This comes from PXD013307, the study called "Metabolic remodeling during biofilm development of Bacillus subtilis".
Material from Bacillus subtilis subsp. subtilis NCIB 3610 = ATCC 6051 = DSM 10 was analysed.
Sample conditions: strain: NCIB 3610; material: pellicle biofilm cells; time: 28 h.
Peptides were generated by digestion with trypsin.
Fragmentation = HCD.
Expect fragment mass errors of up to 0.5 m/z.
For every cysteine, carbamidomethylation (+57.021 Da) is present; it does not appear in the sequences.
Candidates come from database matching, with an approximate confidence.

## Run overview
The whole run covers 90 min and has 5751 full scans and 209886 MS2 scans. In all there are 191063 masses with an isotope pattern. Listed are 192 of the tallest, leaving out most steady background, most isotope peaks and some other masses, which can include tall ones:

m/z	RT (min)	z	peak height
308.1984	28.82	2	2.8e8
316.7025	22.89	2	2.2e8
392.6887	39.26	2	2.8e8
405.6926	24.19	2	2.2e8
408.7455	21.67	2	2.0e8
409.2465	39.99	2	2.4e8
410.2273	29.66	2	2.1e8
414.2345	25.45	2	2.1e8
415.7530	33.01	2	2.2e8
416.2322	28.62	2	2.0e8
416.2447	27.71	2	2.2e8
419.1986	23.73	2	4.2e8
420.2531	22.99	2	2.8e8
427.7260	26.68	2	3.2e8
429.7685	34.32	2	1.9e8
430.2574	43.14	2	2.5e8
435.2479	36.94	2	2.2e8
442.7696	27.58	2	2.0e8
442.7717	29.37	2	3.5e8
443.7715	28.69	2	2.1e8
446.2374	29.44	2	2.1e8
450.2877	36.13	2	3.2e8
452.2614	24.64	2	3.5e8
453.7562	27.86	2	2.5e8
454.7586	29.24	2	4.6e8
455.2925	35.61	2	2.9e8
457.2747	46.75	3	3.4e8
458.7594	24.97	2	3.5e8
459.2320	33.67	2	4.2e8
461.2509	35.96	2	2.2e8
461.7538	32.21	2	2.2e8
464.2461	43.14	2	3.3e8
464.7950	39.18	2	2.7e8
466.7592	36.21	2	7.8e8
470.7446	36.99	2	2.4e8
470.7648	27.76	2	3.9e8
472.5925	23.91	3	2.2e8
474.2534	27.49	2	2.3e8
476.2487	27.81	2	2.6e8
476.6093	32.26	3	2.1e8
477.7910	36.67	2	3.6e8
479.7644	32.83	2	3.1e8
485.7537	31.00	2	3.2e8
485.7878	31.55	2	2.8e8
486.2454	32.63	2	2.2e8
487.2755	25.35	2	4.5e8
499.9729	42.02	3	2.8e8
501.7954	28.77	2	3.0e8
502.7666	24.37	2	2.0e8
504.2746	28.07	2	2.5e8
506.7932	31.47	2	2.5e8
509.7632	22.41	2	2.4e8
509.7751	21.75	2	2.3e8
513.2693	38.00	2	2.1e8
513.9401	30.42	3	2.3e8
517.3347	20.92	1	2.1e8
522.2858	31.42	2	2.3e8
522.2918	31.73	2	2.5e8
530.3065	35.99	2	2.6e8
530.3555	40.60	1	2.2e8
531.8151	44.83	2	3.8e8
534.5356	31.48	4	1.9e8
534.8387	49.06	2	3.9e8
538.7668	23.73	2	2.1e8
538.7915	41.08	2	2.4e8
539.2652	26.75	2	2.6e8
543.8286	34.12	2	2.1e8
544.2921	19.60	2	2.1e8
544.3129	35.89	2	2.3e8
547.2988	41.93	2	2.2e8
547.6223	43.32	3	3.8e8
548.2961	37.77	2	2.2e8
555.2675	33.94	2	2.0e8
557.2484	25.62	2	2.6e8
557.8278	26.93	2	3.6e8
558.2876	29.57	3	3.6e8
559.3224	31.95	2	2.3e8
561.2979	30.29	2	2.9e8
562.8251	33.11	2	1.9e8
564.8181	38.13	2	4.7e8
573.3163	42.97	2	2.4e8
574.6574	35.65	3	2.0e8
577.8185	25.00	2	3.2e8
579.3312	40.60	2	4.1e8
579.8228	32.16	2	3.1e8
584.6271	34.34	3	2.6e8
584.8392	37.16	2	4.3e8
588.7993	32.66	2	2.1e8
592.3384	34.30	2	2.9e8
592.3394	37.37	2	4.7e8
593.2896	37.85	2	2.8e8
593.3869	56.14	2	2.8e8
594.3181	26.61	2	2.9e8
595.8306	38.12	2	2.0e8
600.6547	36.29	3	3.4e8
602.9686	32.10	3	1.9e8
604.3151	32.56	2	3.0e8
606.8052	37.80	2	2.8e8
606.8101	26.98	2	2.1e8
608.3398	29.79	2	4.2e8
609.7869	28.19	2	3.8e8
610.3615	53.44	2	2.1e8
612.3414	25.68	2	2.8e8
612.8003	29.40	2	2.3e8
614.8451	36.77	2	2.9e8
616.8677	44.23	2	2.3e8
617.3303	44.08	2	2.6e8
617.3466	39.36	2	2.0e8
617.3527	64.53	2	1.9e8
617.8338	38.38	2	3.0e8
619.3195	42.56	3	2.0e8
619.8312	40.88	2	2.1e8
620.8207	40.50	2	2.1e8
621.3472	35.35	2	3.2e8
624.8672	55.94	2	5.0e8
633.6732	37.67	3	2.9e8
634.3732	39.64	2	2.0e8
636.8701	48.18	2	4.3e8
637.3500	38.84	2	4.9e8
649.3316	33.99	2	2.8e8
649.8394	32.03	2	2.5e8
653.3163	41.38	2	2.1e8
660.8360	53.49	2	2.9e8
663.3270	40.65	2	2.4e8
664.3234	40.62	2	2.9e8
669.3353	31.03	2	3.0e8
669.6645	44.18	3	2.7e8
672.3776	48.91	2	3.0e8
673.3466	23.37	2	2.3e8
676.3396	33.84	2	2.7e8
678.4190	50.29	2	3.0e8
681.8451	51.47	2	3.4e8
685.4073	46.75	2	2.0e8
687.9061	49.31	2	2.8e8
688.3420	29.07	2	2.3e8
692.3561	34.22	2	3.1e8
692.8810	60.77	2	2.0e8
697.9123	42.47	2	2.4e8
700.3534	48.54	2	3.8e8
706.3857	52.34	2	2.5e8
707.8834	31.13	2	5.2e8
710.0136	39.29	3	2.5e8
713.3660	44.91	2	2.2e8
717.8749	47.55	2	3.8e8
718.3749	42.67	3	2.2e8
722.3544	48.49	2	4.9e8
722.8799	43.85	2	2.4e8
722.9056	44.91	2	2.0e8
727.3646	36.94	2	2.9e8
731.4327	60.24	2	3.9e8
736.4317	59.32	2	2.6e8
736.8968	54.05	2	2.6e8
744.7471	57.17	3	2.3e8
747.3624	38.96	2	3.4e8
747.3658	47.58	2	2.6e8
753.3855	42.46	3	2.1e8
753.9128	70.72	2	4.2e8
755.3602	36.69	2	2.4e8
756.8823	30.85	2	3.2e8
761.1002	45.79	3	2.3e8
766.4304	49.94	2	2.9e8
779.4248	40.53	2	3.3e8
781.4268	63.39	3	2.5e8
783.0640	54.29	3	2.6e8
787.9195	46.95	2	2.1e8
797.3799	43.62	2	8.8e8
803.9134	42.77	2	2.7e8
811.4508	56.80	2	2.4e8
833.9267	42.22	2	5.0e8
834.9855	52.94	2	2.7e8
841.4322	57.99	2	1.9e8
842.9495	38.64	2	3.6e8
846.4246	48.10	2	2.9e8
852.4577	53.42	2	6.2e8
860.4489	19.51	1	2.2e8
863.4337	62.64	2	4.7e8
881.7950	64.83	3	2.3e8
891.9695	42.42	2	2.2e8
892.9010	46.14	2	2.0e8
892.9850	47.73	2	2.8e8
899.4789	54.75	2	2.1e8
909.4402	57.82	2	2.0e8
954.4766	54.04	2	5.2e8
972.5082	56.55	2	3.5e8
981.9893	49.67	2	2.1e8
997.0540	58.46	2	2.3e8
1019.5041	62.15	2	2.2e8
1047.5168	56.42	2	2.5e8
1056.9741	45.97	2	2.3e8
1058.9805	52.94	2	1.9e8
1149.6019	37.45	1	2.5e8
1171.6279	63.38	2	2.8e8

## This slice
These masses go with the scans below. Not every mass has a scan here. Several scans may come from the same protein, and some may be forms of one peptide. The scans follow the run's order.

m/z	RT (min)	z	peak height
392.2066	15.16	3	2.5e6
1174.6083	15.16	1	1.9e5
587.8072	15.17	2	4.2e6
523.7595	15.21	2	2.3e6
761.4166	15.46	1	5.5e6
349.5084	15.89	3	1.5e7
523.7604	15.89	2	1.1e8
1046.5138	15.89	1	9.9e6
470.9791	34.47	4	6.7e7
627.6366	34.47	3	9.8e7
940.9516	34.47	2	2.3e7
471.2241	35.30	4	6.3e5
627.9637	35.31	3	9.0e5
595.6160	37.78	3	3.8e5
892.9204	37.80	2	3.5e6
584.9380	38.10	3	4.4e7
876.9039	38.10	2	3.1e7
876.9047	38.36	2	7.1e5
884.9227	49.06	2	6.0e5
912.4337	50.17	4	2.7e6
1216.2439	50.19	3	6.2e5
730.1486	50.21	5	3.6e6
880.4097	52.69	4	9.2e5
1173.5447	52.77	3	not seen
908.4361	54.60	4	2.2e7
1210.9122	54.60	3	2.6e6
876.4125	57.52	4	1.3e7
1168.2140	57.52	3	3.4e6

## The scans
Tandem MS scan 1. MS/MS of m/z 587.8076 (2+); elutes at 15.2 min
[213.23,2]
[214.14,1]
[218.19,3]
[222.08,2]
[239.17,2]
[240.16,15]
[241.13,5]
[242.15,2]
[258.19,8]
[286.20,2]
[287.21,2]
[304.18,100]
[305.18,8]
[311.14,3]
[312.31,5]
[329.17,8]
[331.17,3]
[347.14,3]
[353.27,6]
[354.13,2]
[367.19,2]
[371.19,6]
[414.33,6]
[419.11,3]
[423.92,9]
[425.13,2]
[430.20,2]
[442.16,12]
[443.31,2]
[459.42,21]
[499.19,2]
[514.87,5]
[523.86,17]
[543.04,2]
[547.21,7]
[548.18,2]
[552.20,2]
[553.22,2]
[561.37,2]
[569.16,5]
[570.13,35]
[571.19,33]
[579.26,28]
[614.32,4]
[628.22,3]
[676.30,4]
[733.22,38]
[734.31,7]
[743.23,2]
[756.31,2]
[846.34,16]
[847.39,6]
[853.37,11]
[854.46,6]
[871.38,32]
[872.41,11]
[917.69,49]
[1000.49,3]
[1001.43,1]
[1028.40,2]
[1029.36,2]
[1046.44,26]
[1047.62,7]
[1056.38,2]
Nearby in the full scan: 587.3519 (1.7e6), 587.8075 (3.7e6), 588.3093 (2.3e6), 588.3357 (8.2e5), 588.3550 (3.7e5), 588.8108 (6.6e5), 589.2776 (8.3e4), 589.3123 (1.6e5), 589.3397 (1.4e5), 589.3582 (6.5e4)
Interpreted peaks: b2-H2O+ = 240.16; b2+ = 258.19; y2+ = 304.18; b3-H2O+ = 311.14; b3+ = 329.17; y6++ = 367.19; a4+ = 414.33; y3+ = 419.11; y7++ = 423.92; b4+ = 442.16; b4+ isotope = 443.31; y8++ = 459.42; b5+ = 499.19; y9++ = 523.86; y4+ = 547.21; y4+ isotope = 548.18; b6+ = 628.22; y5+ = 676.30; y6+ = 733.22; y6+ isotope = 734.31; b7+ = 756.31; y7+ = 846.34; y7+ isotope = 847.39; b8-H2O+ = 853.37; b8+ = 871.38; b8+ isotope = 872.41; b9+ = 1000.49; b9+ isotope = 1001.43; y9-H2O+ = 1028.40; y9+ = 1046.44; y9+ isotope = 1047.62
Ranking:
1. KEALGEKDER - almost certain
Source protein: Zinc chaperone YciC (yciC, P94400)

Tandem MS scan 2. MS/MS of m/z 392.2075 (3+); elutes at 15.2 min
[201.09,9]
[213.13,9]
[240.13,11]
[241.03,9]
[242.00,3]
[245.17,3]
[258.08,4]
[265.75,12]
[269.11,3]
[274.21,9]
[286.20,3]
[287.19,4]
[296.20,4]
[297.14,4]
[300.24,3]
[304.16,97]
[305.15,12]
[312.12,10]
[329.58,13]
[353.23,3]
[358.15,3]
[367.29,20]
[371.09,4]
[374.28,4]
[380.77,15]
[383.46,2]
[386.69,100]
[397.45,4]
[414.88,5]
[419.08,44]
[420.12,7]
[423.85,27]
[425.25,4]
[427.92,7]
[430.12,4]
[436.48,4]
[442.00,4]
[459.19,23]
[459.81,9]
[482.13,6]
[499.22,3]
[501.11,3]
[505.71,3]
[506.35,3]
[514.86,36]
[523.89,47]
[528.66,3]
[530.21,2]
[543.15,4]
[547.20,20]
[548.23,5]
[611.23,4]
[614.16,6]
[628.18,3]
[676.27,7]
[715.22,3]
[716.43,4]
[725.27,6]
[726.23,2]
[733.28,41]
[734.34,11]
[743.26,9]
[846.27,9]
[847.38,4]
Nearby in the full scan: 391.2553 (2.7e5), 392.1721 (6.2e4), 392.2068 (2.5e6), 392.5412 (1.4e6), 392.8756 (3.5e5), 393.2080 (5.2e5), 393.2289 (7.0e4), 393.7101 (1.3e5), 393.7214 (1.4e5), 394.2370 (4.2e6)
The same neutral mass as scan 1, at another charge and at about the same time. Shared peaks include that scan's y4+, y5+, y6+, y6++, y7+, y7++, y8++ and y9++.
Interpreted peaks: b2-H2O+ = 240.13; b2+ = 258.08; y4++ = 274.21; y2+ = 304.16; b3-NH3+ = 312.12; y5-H2O++ = 329.58; y6++ = 367.29; y3+ = 419.08; y3+ isotope = 420.12; y7++ = 423.85; y8++ = 459.19; b5+ = 499.22; y9-H2O++ = 514.86; y9++ = 523.89; y4-NH3+ = 530.21; y4+ = 547.20; y4+ isotope = 548.23; b6+ = 628.18; y5+ = 676.27; y6+ = 733.28; y6+ isotope = 734.34; y7+ = 846.27; y7+ isotope = 847.38
Ranking:
1. KEALGEKDER - almost certain
Source protein: Zinc chaperone YciC (yciC, P94400)

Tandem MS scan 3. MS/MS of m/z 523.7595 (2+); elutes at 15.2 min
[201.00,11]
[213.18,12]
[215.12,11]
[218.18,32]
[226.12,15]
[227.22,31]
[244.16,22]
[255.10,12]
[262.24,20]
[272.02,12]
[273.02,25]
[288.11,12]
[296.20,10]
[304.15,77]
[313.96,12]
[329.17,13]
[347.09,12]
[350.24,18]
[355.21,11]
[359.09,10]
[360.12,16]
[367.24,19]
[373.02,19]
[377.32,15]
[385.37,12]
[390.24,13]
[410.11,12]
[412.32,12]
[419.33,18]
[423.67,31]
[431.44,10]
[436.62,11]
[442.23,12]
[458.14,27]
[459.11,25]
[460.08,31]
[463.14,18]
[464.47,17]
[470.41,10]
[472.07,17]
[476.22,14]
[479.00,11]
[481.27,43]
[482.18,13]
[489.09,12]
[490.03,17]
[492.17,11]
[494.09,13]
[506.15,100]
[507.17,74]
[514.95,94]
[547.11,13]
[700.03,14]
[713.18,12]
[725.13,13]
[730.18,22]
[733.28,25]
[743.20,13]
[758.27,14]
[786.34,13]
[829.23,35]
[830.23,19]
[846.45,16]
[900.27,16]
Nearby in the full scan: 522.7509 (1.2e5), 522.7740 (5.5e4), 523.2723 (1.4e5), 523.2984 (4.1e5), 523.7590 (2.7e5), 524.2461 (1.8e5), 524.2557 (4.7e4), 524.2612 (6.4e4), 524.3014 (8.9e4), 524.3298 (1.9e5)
Relative to scan 1, the neutral mass is about 128.10 Da lighter. Recurring here: that scan's y2+, y3+, y4+, y6+, y7+ and y7++. Moved by the same mass: scan 1's b3+ to 201.00 (b2+ here), b8+ to 743.20 (b7+ here).
Interpreted peaks: b2+ = 201.00; b3-H2O+ = 296.20; y2+ = 304.15; y3+ = 419.33; y7++ = 423.67; p-H2O++ = 514.95; y4+ = 547.11; y6+ = 733.28; b7+ = 743.20; y7+ = 846.45
Ranking:
1. EALGEKDER - almost certain
Source protein: Zinc chaperone YciC (yciC, P94400)

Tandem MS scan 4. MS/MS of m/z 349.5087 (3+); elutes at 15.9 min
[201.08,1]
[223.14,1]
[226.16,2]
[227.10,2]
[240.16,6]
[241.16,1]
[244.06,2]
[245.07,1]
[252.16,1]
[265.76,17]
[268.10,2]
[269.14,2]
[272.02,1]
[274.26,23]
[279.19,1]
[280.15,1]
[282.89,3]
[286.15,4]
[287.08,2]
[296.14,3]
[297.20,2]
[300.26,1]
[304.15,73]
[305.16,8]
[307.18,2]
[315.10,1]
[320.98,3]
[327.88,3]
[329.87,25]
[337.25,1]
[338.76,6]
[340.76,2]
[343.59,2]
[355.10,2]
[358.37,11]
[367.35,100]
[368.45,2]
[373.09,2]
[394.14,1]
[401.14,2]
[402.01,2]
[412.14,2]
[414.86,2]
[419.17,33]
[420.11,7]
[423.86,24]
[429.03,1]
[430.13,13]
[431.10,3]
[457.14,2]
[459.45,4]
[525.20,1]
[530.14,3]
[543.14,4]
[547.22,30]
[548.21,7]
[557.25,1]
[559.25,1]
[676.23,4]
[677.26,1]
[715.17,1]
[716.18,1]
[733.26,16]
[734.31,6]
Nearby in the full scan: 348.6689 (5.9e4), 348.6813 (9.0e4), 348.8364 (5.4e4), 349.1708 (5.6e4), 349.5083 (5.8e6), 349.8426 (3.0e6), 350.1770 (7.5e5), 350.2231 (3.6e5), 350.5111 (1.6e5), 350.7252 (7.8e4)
Same neutral mass as scan 3, at another charge. Recurring here: that scan's y2+, y3+, y4+, y6+ and y7++.
Interpreted peaks: y4++ = 274.26; b3-H2O+ = 296.14; y2+ = 304.15; y5++ = 338.76; y6++ = 367.35; y3+ = 419.17; y3+ isotope = 420.11; y7++ = 423.86; y4+ = 547.22; y4+ isotope = 548.21; y5+ = 676.23; y5+ isotope = 677.26; y6+ = 733.26; y6+ isotope = 734.31
Ranking:
1. EALGEKDER - almost certain
Source protein: Zinc chaperone YciC (yciC, P94400)

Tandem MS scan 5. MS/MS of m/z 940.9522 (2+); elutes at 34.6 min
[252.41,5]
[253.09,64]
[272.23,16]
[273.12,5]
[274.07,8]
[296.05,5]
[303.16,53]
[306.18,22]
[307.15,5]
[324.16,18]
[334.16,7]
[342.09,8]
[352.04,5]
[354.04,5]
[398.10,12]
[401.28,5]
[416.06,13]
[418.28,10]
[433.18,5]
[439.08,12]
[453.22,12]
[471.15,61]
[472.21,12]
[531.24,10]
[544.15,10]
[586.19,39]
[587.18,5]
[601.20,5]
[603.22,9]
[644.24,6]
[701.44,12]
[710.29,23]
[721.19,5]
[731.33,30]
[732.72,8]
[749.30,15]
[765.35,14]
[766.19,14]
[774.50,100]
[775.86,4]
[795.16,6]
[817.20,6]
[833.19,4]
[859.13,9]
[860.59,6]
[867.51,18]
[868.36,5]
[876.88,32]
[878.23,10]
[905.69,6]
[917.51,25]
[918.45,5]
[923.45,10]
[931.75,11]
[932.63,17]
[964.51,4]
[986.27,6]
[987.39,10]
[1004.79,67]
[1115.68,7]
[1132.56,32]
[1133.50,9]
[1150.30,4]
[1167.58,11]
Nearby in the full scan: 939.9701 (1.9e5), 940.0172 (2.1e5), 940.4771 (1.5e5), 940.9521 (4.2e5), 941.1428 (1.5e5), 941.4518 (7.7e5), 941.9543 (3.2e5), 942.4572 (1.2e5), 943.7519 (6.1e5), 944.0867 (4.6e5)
Interpreted peaks: y2+ = 303.16; a2+ = 306.18; b2+ = 334.16; y3-NH3+ = 401.28; y3+ = 418.28; b3-H2O+ = 453.22; b3+ = 471.15; b3+ isotope = 472.21; y4+ = 531.24; b4+ = 586.19; b4+ isotope = 587.18; y5+ = 644.24; a5+ = 721.19; y6+ = 731.33; b5+ = 749.30; y13-H2O++ = 765.35; y13++ = 774.50; y7+ = 860.59; y14++ = 867.51; y8+ = 917.51; y8+ isotope = 918.45; p-H2O++ = 931.75; y10+ = 1132.56; y10+ isotope = 1133.50; b9+ = 1150.30
Ranking:
1. FWHDYQSGESLLDRK - almost certain
Source protein: Zinc chaperone YciC (yciC, P94400)

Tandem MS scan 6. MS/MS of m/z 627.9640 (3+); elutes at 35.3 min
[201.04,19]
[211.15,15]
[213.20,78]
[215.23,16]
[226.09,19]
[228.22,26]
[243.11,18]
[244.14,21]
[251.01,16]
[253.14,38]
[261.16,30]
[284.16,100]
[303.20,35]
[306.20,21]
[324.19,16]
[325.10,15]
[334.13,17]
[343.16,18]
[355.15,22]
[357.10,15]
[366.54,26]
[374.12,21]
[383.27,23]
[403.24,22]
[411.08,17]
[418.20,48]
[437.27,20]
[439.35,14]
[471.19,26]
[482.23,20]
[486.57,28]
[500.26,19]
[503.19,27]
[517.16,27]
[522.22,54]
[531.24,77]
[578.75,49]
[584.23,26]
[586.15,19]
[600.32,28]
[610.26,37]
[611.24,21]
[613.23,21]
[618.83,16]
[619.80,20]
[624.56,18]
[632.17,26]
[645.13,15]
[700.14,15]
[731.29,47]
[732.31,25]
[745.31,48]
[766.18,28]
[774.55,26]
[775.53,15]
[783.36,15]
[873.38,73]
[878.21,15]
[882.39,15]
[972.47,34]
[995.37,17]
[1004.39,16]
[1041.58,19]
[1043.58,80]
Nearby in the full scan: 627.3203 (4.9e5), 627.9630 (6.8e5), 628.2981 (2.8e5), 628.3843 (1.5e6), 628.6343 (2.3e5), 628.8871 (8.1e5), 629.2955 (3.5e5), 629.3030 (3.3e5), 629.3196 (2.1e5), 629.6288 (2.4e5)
Compared with scan 5, this peptide measures about 0.98 Da heavier. The peaks in common include scan 5's b2+, b3+, b4+, y2+, y3+ and y4+.
Interpreted peaks: y2+ = 303.20; b2+ = 334.13; y3+ = 418.20; b3+ = 471.19; y4+ = 531.24; b4+ = 586.15; b10++ = 619.80; y6+ or b5-H2O+ = 731.29; b8-H2O+ or y9+ = 1004.39
Ranking:
1. FWHDYQ[Deamidated]SGESLLDRK - highly likely
Source protein: Zinc chaperone YciC (yciC, P94400)

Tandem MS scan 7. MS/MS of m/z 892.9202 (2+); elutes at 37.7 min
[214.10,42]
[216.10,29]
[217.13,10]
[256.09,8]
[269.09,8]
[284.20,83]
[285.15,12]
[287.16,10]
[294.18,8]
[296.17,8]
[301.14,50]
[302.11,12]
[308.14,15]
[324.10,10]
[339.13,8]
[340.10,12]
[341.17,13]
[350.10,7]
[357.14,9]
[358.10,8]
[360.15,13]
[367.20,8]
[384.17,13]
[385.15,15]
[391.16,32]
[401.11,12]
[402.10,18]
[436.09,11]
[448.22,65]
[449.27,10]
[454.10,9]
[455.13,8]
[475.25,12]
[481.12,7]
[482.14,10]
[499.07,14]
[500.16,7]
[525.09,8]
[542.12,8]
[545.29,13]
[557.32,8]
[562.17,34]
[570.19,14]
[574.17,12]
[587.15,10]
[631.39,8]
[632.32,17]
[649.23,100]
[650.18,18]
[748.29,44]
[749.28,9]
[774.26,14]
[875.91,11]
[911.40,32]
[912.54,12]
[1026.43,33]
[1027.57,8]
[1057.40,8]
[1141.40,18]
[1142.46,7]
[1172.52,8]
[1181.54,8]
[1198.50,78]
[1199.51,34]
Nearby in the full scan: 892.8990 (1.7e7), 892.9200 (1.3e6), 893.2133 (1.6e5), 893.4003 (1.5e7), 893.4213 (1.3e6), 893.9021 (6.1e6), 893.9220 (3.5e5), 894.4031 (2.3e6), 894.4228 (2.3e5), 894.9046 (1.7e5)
Interpreted peaks: b2+ = 308.14; y3+ = 360.15; b3+ = 436.09; y4+ = 475.25; y5-NH3+ = 557.32; y5+ = 574.17; b6-NH3+ = 748.29; b6-NH3+ isotope = 749.28; y7+ = 774.26
Ranking:
1. FCQLDTM[Oxidation]VTVVDANR - highly likely
Source protein: Zinc chaperone YciC (yciC, P94400)

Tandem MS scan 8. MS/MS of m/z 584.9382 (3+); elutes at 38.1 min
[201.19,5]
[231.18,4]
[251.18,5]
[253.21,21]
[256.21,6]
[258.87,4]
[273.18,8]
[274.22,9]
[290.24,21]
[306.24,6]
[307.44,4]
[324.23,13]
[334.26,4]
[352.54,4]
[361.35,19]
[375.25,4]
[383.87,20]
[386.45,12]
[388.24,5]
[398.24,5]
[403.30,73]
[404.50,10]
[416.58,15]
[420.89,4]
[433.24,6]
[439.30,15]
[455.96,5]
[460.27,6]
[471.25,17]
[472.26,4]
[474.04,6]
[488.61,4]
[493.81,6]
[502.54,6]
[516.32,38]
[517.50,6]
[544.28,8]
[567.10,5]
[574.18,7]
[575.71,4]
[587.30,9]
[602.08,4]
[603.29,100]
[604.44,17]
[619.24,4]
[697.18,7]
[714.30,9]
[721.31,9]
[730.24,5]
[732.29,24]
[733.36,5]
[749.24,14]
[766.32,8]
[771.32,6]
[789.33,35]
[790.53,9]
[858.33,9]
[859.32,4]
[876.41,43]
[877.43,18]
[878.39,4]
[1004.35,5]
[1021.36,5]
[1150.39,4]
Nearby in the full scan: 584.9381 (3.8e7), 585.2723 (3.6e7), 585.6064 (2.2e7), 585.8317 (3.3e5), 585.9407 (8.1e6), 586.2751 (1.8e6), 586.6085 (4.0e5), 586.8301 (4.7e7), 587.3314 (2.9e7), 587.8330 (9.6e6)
Compared with scan 5, the neutral mass is about 128.10 Da lighter. The peaks in common include scan 5's b2+, b3+, b5+ and b9+. Moved by the same mass: scan 5's y3+ to 290.24 (y2+ here), y4+ to 403.30 (y3+ here), y5+ to 516.32 (y4+ here), y6+ to 603.29 (y5+ here), y8+ to 789.33 (y7+ here).
Interpreted peaks: y2-NH3+ = 273.18; y2+ = 290.24; a2+ = 306.24; b2+ = 334.26; b5++ = 375.25; y3+ = 403.30; y3+ isotope = 404.50; b3+ = 471.25; b3+ isotope = 472.26; y4+ = 516.32; y4+ isotope = 517.50; y5+ = 603.29; y5+ isotope = 604.44; b10++ = 619.24; y6-H2O+ = 714.30; a5+ = 721.31; y6+ or b12++ = 732.29; b5+ = 749.24; y7+ = 789.33; y7+ isotope = 790.53; y8+ = 876.41; b8+ = 1021.36; b9+ = 1150.39
Ranking:
1. FWHDYQSGESLLDR - almost certain
Source protein: Zinc chaperone YciC (yciC, P94400)

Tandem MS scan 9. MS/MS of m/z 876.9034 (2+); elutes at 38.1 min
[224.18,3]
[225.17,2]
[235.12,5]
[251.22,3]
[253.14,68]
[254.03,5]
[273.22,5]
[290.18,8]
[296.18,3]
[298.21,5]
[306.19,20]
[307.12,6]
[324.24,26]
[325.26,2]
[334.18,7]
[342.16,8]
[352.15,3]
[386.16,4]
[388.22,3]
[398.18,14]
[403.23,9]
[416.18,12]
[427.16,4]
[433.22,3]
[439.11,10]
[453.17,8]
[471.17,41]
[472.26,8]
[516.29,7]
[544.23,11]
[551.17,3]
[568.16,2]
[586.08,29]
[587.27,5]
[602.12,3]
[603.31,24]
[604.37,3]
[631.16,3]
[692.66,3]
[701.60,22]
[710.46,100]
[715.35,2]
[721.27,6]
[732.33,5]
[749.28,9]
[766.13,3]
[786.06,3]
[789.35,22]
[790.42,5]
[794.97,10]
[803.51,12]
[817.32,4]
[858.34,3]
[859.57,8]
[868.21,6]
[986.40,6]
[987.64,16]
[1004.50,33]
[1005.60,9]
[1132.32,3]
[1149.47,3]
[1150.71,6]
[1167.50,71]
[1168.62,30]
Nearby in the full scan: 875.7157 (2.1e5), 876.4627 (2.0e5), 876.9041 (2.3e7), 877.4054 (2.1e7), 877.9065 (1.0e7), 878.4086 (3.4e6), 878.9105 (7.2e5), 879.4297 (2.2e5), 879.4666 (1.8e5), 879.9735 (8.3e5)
The same neutral mass as scan 8, at another charge and at about the same time. Shared peaks include scan 8's b2+, b3+, b5+, y2+, y3+, y4+, y5+ and y7+.
Interpreted peaks: y2+ = 290.18; a2+ = 306.19; b2+ = 334.18; y3+ = 403.23; b3-H2O+ = 453.17; b3+ = 471.17; b3+ isotope = 472.26; y4+ = 516.29; b4-H2O+ = 568.16; b4+ = 586.08; b4+ isotope = 587.27; y5+ = 603.31; y5+ isotope = 604.37; y12++ = 710.46; y6-NH3+ = 715.35; a5+ = 721.27; y6+ = 732.33; b5+ = 749.28; y7+ = 789.35; y7+ isotope = 790.42; y13++ = 803.51; y8-H2O+ = 858.34; y9-H2O+ = 986.40; y9+ = 1004.50; y9+ isotope = 1005.60; b9-H2O+ = 1132.32; y10-H2O+ = 1149.47; y10+ = 1167.50; y10+ isotope = 1168.62
Ranking:
1. FWHDYQSGESLLDR - almost certain
Source protein: Zinc chaperone YciC (yciC, P94400)

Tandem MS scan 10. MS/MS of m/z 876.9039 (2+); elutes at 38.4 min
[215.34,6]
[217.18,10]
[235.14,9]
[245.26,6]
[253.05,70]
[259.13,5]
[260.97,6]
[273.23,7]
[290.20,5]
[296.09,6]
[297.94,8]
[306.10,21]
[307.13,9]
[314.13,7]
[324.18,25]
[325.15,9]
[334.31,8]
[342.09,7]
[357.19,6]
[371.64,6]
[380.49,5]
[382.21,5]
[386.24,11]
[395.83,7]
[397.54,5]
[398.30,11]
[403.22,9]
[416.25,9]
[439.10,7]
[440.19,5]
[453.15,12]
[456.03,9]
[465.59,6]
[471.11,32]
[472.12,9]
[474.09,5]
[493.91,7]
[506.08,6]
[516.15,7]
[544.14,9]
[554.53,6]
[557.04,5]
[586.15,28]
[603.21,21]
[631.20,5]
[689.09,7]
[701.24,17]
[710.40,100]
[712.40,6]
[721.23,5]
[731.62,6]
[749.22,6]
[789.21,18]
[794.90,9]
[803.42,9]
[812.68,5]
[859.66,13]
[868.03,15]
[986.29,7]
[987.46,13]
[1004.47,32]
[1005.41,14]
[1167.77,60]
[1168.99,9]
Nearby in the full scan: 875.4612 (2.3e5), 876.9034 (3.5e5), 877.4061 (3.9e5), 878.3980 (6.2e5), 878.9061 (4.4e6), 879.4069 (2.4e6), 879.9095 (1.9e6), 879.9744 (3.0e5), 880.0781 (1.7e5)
The same neutral mass as scan 8, in a different charge state and at about the same time. The peaks in common include that scan's b3+, b5+, y2+, y3+, y4+, y5+ and y7+.
Interpreted peaks: y2+ = 290.20; a2+ = 306.10; y7-H2O++ or y3-NH3+ = 386.24; y3+ = 403.22; b3-H2O+ = 453.15; b3+ = 471.11; b3+ isotope = 472.12; y4+ = 516.15; b4+ = 586.15; y5+ = 603.21; y12++ = 710.40; a5+ = 721.23; b5+ = 749.22; y7+ = 789.21; y13++ = 803.42; p-H2O++ = 868.03; y9-H2O+ = 986.29; y9-NH3+ = 987.46; y9+ = 1004.47; y9+ isotope = 1005.41; y10+ = 1167.77
Ranking:
1. FWHDYQSGESLLDR - almost certain
Source protein: Zinc chaperone YciC (yciC, P94400)

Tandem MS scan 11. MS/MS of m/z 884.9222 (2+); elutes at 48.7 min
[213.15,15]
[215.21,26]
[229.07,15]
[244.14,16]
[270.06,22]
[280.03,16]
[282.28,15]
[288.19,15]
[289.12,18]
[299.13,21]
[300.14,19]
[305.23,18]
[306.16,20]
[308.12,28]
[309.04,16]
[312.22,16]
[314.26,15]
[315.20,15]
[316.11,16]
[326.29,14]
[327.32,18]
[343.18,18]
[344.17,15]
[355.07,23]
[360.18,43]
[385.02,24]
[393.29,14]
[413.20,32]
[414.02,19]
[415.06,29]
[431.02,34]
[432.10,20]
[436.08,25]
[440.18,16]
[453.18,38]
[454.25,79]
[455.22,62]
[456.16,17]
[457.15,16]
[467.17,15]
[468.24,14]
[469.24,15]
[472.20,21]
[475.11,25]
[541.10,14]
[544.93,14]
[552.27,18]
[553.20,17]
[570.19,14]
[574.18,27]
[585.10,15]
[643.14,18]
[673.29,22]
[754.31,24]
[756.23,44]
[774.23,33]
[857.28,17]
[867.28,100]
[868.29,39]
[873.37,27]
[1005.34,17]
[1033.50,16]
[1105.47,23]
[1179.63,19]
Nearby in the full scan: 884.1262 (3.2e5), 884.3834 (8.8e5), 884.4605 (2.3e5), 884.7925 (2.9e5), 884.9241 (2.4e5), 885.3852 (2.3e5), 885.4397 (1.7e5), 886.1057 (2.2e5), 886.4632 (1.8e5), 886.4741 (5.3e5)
Against scan 7, the neutral mass is about 16.00 Da lighter. Recurring here: that scan's b2+, b3+, y3+, y4+, y5+ and y7+.
Interpreted peaks: a2+ = 280.03; y2+ = 289.12; b2+ = 308.12; y3+ = 360.18; b3+ = 436.08; y4+ = 475.11; y5+ = 574.18; y6+ = 673.29; y7+ = 774.23; y8+ = 873.37; y10+ = 1105.47
Ranking:
1. FCQLDTMVTVVDANR - almost certain
Source protein: Zinc chaperone YciC (yciC, P94400)

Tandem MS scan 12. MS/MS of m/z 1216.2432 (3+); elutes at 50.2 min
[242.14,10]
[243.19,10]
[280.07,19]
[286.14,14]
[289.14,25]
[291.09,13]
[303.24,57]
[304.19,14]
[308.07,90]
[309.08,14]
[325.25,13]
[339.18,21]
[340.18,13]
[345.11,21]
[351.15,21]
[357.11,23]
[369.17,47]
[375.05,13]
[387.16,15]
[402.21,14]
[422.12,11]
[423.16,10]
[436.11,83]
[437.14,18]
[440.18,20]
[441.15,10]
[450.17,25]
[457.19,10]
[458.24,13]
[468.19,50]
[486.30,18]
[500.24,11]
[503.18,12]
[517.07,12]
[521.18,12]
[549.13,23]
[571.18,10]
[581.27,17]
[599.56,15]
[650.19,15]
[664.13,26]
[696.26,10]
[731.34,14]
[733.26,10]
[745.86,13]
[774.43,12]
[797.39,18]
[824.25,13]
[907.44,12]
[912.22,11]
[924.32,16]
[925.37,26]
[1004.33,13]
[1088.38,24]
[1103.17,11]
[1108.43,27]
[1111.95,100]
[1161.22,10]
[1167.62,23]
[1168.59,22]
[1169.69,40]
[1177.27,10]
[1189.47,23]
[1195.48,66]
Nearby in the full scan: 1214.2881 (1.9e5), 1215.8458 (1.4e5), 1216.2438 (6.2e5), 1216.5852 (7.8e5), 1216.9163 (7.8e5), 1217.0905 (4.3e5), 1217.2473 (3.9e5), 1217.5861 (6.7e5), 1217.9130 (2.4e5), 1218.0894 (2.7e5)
Interpreted peaks: a2+ = 280.07; y2-NH3+ = 286.14; y2+ = 303.24; b2+ = 308.07; b3+ = 436.11; b3+ isotope = 437.14; b4+ = 549.13; b5+ = 664.13; y6+ = 731.34; b7+ = 912.22; y9+ = 1004.33; y18++ = 1111.95
Ranking:
1. FCQLDTM[Oxidation]VTVVDANRFWHDYQSGESLLDRK - highly likely
Source protein: Zinc chaperone YciC (yciC, P94400)

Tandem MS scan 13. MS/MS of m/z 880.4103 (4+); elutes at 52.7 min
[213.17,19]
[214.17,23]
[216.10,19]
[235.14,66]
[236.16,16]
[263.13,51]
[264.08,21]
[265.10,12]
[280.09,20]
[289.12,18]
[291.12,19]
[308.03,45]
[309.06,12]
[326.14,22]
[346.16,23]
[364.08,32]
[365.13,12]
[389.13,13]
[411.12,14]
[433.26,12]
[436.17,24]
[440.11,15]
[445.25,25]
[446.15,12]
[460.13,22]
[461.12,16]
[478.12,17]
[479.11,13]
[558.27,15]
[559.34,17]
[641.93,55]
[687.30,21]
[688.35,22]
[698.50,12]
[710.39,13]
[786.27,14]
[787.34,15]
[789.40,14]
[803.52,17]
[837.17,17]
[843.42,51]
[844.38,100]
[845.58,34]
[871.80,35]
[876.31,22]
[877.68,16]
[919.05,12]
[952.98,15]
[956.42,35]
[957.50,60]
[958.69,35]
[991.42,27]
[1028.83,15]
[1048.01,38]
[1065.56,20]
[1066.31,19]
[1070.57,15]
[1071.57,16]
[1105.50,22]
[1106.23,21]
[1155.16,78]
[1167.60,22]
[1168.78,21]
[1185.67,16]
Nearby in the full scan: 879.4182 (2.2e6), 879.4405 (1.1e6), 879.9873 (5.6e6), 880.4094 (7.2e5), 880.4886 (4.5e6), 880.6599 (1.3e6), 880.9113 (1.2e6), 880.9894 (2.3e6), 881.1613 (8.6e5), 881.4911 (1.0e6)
Relative to scan 12, the neutral mass is about 128.10 Da lighter. The peaks in common include that scan's b2+ and b3+. Shifted by that mass: scan 12's y9+ to 876.31 (y8+ here).
Interpreted peaks: a2+ = 280.09; b2+ = 308.03; b3+ = 436.17; y11++ = 641.93; y12++ = 710.39; y7+ = 789.40; y13++ or y20+++ = 803.52; y8+ = 876.31; y23+++ = 919.05; b16++ = 957.50; y18++ = 1105.50; y10+ = 1167.60
Ranking:
1. FCQLDTM[Oxidation]VTVVDANRFWHDYQSGESLLDR - highly likely
Source protein: Zinc chaperone YciC (yciC, P94400)

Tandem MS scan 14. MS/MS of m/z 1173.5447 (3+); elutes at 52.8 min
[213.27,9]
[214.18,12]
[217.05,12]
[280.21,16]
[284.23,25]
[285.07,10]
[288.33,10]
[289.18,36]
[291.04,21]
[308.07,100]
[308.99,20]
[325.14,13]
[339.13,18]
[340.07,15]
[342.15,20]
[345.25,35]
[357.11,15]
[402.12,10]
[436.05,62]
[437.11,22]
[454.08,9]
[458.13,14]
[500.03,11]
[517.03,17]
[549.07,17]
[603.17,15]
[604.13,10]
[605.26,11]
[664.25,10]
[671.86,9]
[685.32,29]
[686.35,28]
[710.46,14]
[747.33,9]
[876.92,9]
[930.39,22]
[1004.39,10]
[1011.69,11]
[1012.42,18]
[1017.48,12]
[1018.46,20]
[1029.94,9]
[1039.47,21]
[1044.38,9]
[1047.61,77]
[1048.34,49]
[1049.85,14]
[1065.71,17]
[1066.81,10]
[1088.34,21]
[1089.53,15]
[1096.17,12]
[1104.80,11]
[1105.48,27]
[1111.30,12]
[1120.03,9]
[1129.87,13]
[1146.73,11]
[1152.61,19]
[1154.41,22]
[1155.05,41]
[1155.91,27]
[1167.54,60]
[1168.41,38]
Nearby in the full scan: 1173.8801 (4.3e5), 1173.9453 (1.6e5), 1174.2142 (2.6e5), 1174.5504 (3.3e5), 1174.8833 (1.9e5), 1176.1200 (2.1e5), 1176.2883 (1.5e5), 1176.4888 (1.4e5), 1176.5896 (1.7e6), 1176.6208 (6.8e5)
The same neutral mass as scan 13, in a different charge state and at about the same time. Recurring here: scan 13's b2+, b3+, y10+, y12++ and y18++.
Interpreted peaks: b2+ = 308.07; b3+ = 436.05; b3+ isotope = 437.11; b4+ = 549.07; y5+ = 603.17; b5+ = 664.25; y12++ = 710.46; b6-H2O+ = 747.33; y14++ = 876.92; y9+ = 1004.39; y16++ = 1012.42; y17++ = 1047.61; y18++ = 1105.48; y19++ = 1154.41; y10+ = 1167.54; y10+ isotope = 1168.41
Ranking:
1. FCQLDTM[Oxidation]VTVVDANRFWHDYQSGESLLDR - highly likely
Source protein: Zinc chaperone YciC (yciC, P94400)

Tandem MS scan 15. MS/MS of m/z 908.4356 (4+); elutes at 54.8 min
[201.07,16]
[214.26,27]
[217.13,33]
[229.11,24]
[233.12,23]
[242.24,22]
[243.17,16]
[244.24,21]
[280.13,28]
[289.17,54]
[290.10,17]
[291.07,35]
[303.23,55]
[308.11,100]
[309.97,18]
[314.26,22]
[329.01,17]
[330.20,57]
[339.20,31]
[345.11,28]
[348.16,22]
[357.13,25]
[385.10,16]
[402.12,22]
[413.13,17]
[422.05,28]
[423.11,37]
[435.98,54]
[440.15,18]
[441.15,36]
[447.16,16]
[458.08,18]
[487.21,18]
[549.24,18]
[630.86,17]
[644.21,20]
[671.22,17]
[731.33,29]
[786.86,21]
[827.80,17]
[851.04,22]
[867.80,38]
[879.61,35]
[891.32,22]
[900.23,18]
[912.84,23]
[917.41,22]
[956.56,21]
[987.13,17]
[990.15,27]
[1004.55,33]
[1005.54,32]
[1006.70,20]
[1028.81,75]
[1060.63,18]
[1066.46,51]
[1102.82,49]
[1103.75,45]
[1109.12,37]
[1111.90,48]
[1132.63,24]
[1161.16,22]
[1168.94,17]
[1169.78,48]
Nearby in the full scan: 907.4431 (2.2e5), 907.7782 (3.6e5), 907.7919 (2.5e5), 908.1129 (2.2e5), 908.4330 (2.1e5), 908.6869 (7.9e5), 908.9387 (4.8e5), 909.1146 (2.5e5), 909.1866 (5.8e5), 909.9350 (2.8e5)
Compared with scan 12, the neutral mass is about 15.99 Da lighter. The peaks in common include that scan's b2+, b4+, y2+, y6+, y9+ and y18++.
Interpreted peaks: a2+ = 280.13; y2+ = 303.23; b2+ = 308.11; b4+ = 549.24; y6+ = 731.33; y22+++ = 879.61; y8+ = 917.41; y25+++ = 990.15; y9+ = 1004.55; y18++ = 1111.90; y10+ = 1132.63; y19++ or b19++ = 1168.94
Ranking:
1. FCQLDTMVTVVDANRFWHDYQSGESLLDRK - almost certain
Source protein: Zinc chaperone YciC (yciC, P94400)

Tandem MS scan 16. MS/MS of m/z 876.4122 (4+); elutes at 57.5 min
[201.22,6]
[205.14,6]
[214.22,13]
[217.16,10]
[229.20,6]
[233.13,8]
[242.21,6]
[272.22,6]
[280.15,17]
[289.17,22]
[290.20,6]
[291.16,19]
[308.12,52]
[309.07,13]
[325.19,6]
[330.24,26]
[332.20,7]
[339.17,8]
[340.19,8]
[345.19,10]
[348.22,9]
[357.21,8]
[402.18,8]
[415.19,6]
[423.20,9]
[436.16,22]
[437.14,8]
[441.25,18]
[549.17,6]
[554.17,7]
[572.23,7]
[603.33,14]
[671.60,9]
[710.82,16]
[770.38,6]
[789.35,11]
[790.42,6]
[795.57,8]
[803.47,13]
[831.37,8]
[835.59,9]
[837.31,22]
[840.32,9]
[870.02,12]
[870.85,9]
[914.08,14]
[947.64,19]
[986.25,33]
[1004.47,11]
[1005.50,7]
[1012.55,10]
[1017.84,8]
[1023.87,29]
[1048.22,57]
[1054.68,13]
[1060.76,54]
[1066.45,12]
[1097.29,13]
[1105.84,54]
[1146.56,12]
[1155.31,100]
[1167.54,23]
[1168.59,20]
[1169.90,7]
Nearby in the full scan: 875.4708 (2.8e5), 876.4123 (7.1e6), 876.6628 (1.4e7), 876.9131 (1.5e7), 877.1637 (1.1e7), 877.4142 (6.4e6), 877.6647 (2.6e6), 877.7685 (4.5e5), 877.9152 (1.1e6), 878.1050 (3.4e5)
Compared with scan 13, the neutral mass is about 15.99 Da lighter. Shared peaks include that scan's b2+, b3+, y7+ and y10+.
Interpreted peaks: y2-H2O+ = 272.22; a2+ = 280.15; b2+ = 308.12; b3+ = 436.16; b3+ isotope = 437.14; b4+ = 549.17; y5+ = 603.33; y7+ = 789.35; y7+ isotope = 790.42; y13++ or y20+++ = 803.47; y22+++ = 870.02; y9+ = 1004.47; y9+ isotope = 1005.50; y10+ = 1167.54
Ranking:
1. FCQLDTMVTVVDANRFWHDYQSGESLLDR - highly likely
Source protein: Zinc chaperone YciC (yciC, P94400)

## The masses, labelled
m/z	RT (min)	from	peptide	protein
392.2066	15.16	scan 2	KEALGEKDER	yciC
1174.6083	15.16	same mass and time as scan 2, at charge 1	KEALGEKDER	yciC
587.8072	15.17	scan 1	KEALGEKDER	yciC
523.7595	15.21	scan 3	EALGEKDER	yciC
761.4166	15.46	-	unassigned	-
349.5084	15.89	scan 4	EALGEKDER	yciC
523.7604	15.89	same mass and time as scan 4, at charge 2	EALGEKDER	yciC
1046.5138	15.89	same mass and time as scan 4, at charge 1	EALGEKDER	yciC
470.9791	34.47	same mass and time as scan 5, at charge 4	FWHDYQSGESLLDRK	yciC
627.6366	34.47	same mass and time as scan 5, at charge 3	FWHDYQSGESLLDRK	yciC
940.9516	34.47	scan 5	FWHDYQSGESLLDRK	yciC
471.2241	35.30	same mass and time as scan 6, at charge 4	FWHDYQ[Deamidated]SGESLLDRK	yciC
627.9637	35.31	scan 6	FWHDYQ[Deamidated]SGESLLDRK	yciC
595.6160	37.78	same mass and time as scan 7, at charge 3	FCQLDTM[Oxidation]VTVVDANR	yciC
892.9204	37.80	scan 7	FCQLDTM[Oxidation]VTVVDANR	yciC
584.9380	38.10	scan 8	FWHDYQSGESLLDR	yciC
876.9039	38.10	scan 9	FWHDYQSGESLLDR	yciC
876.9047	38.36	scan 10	FWHDYQSGESLLDR	yciC
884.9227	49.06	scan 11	FCQLDTMVTVVDANR	yciC
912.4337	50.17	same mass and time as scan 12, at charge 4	FCQLDTM[Oxidation]VTVVDANRFWHDYQSGESLLDRK	yciC
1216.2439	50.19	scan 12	FCQLDTM[Oxidation]VTVVDANRFWHDYQSGESLLDRK	yciC
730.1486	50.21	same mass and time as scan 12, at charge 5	FCQLDTM[Oxidation]VTVVDANRFWHDYQSGESLLDRK	yciC
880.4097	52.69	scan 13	FCQLDTM[Oxidation]VTVVDANRFWHDYQSGESLLDR	yciC
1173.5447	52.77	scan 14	FCQLDTM[Oxidation]VTVVDANRFWHDYQSGESLLDR	yciC
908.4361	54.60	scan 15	FCQLDTMVTVVDANRFWHDYQSGESLLDRK	yciC
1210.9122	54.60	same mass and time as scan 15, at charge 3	FCQLDTMVTVVDANRFWHDYQSGESLLDRK	yciC
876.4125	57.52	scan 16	FCQLDTMVTVVDANRFWHDYQSGESLLDR	yciC
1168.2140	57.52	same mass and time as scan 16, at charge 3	FCQLDTMVTVVDANRFWHDYQSGESLLDR	yciC

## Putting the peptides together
- Scans 1, 2, 3, 4, 5, 6, 7, 8, 9, 10, 11, 12, 13, 14, 15 and 16: 7 peptides of Zinc chaperone YciC (yciC, P94400). These scans cover residues 126-164 of its 397 residues.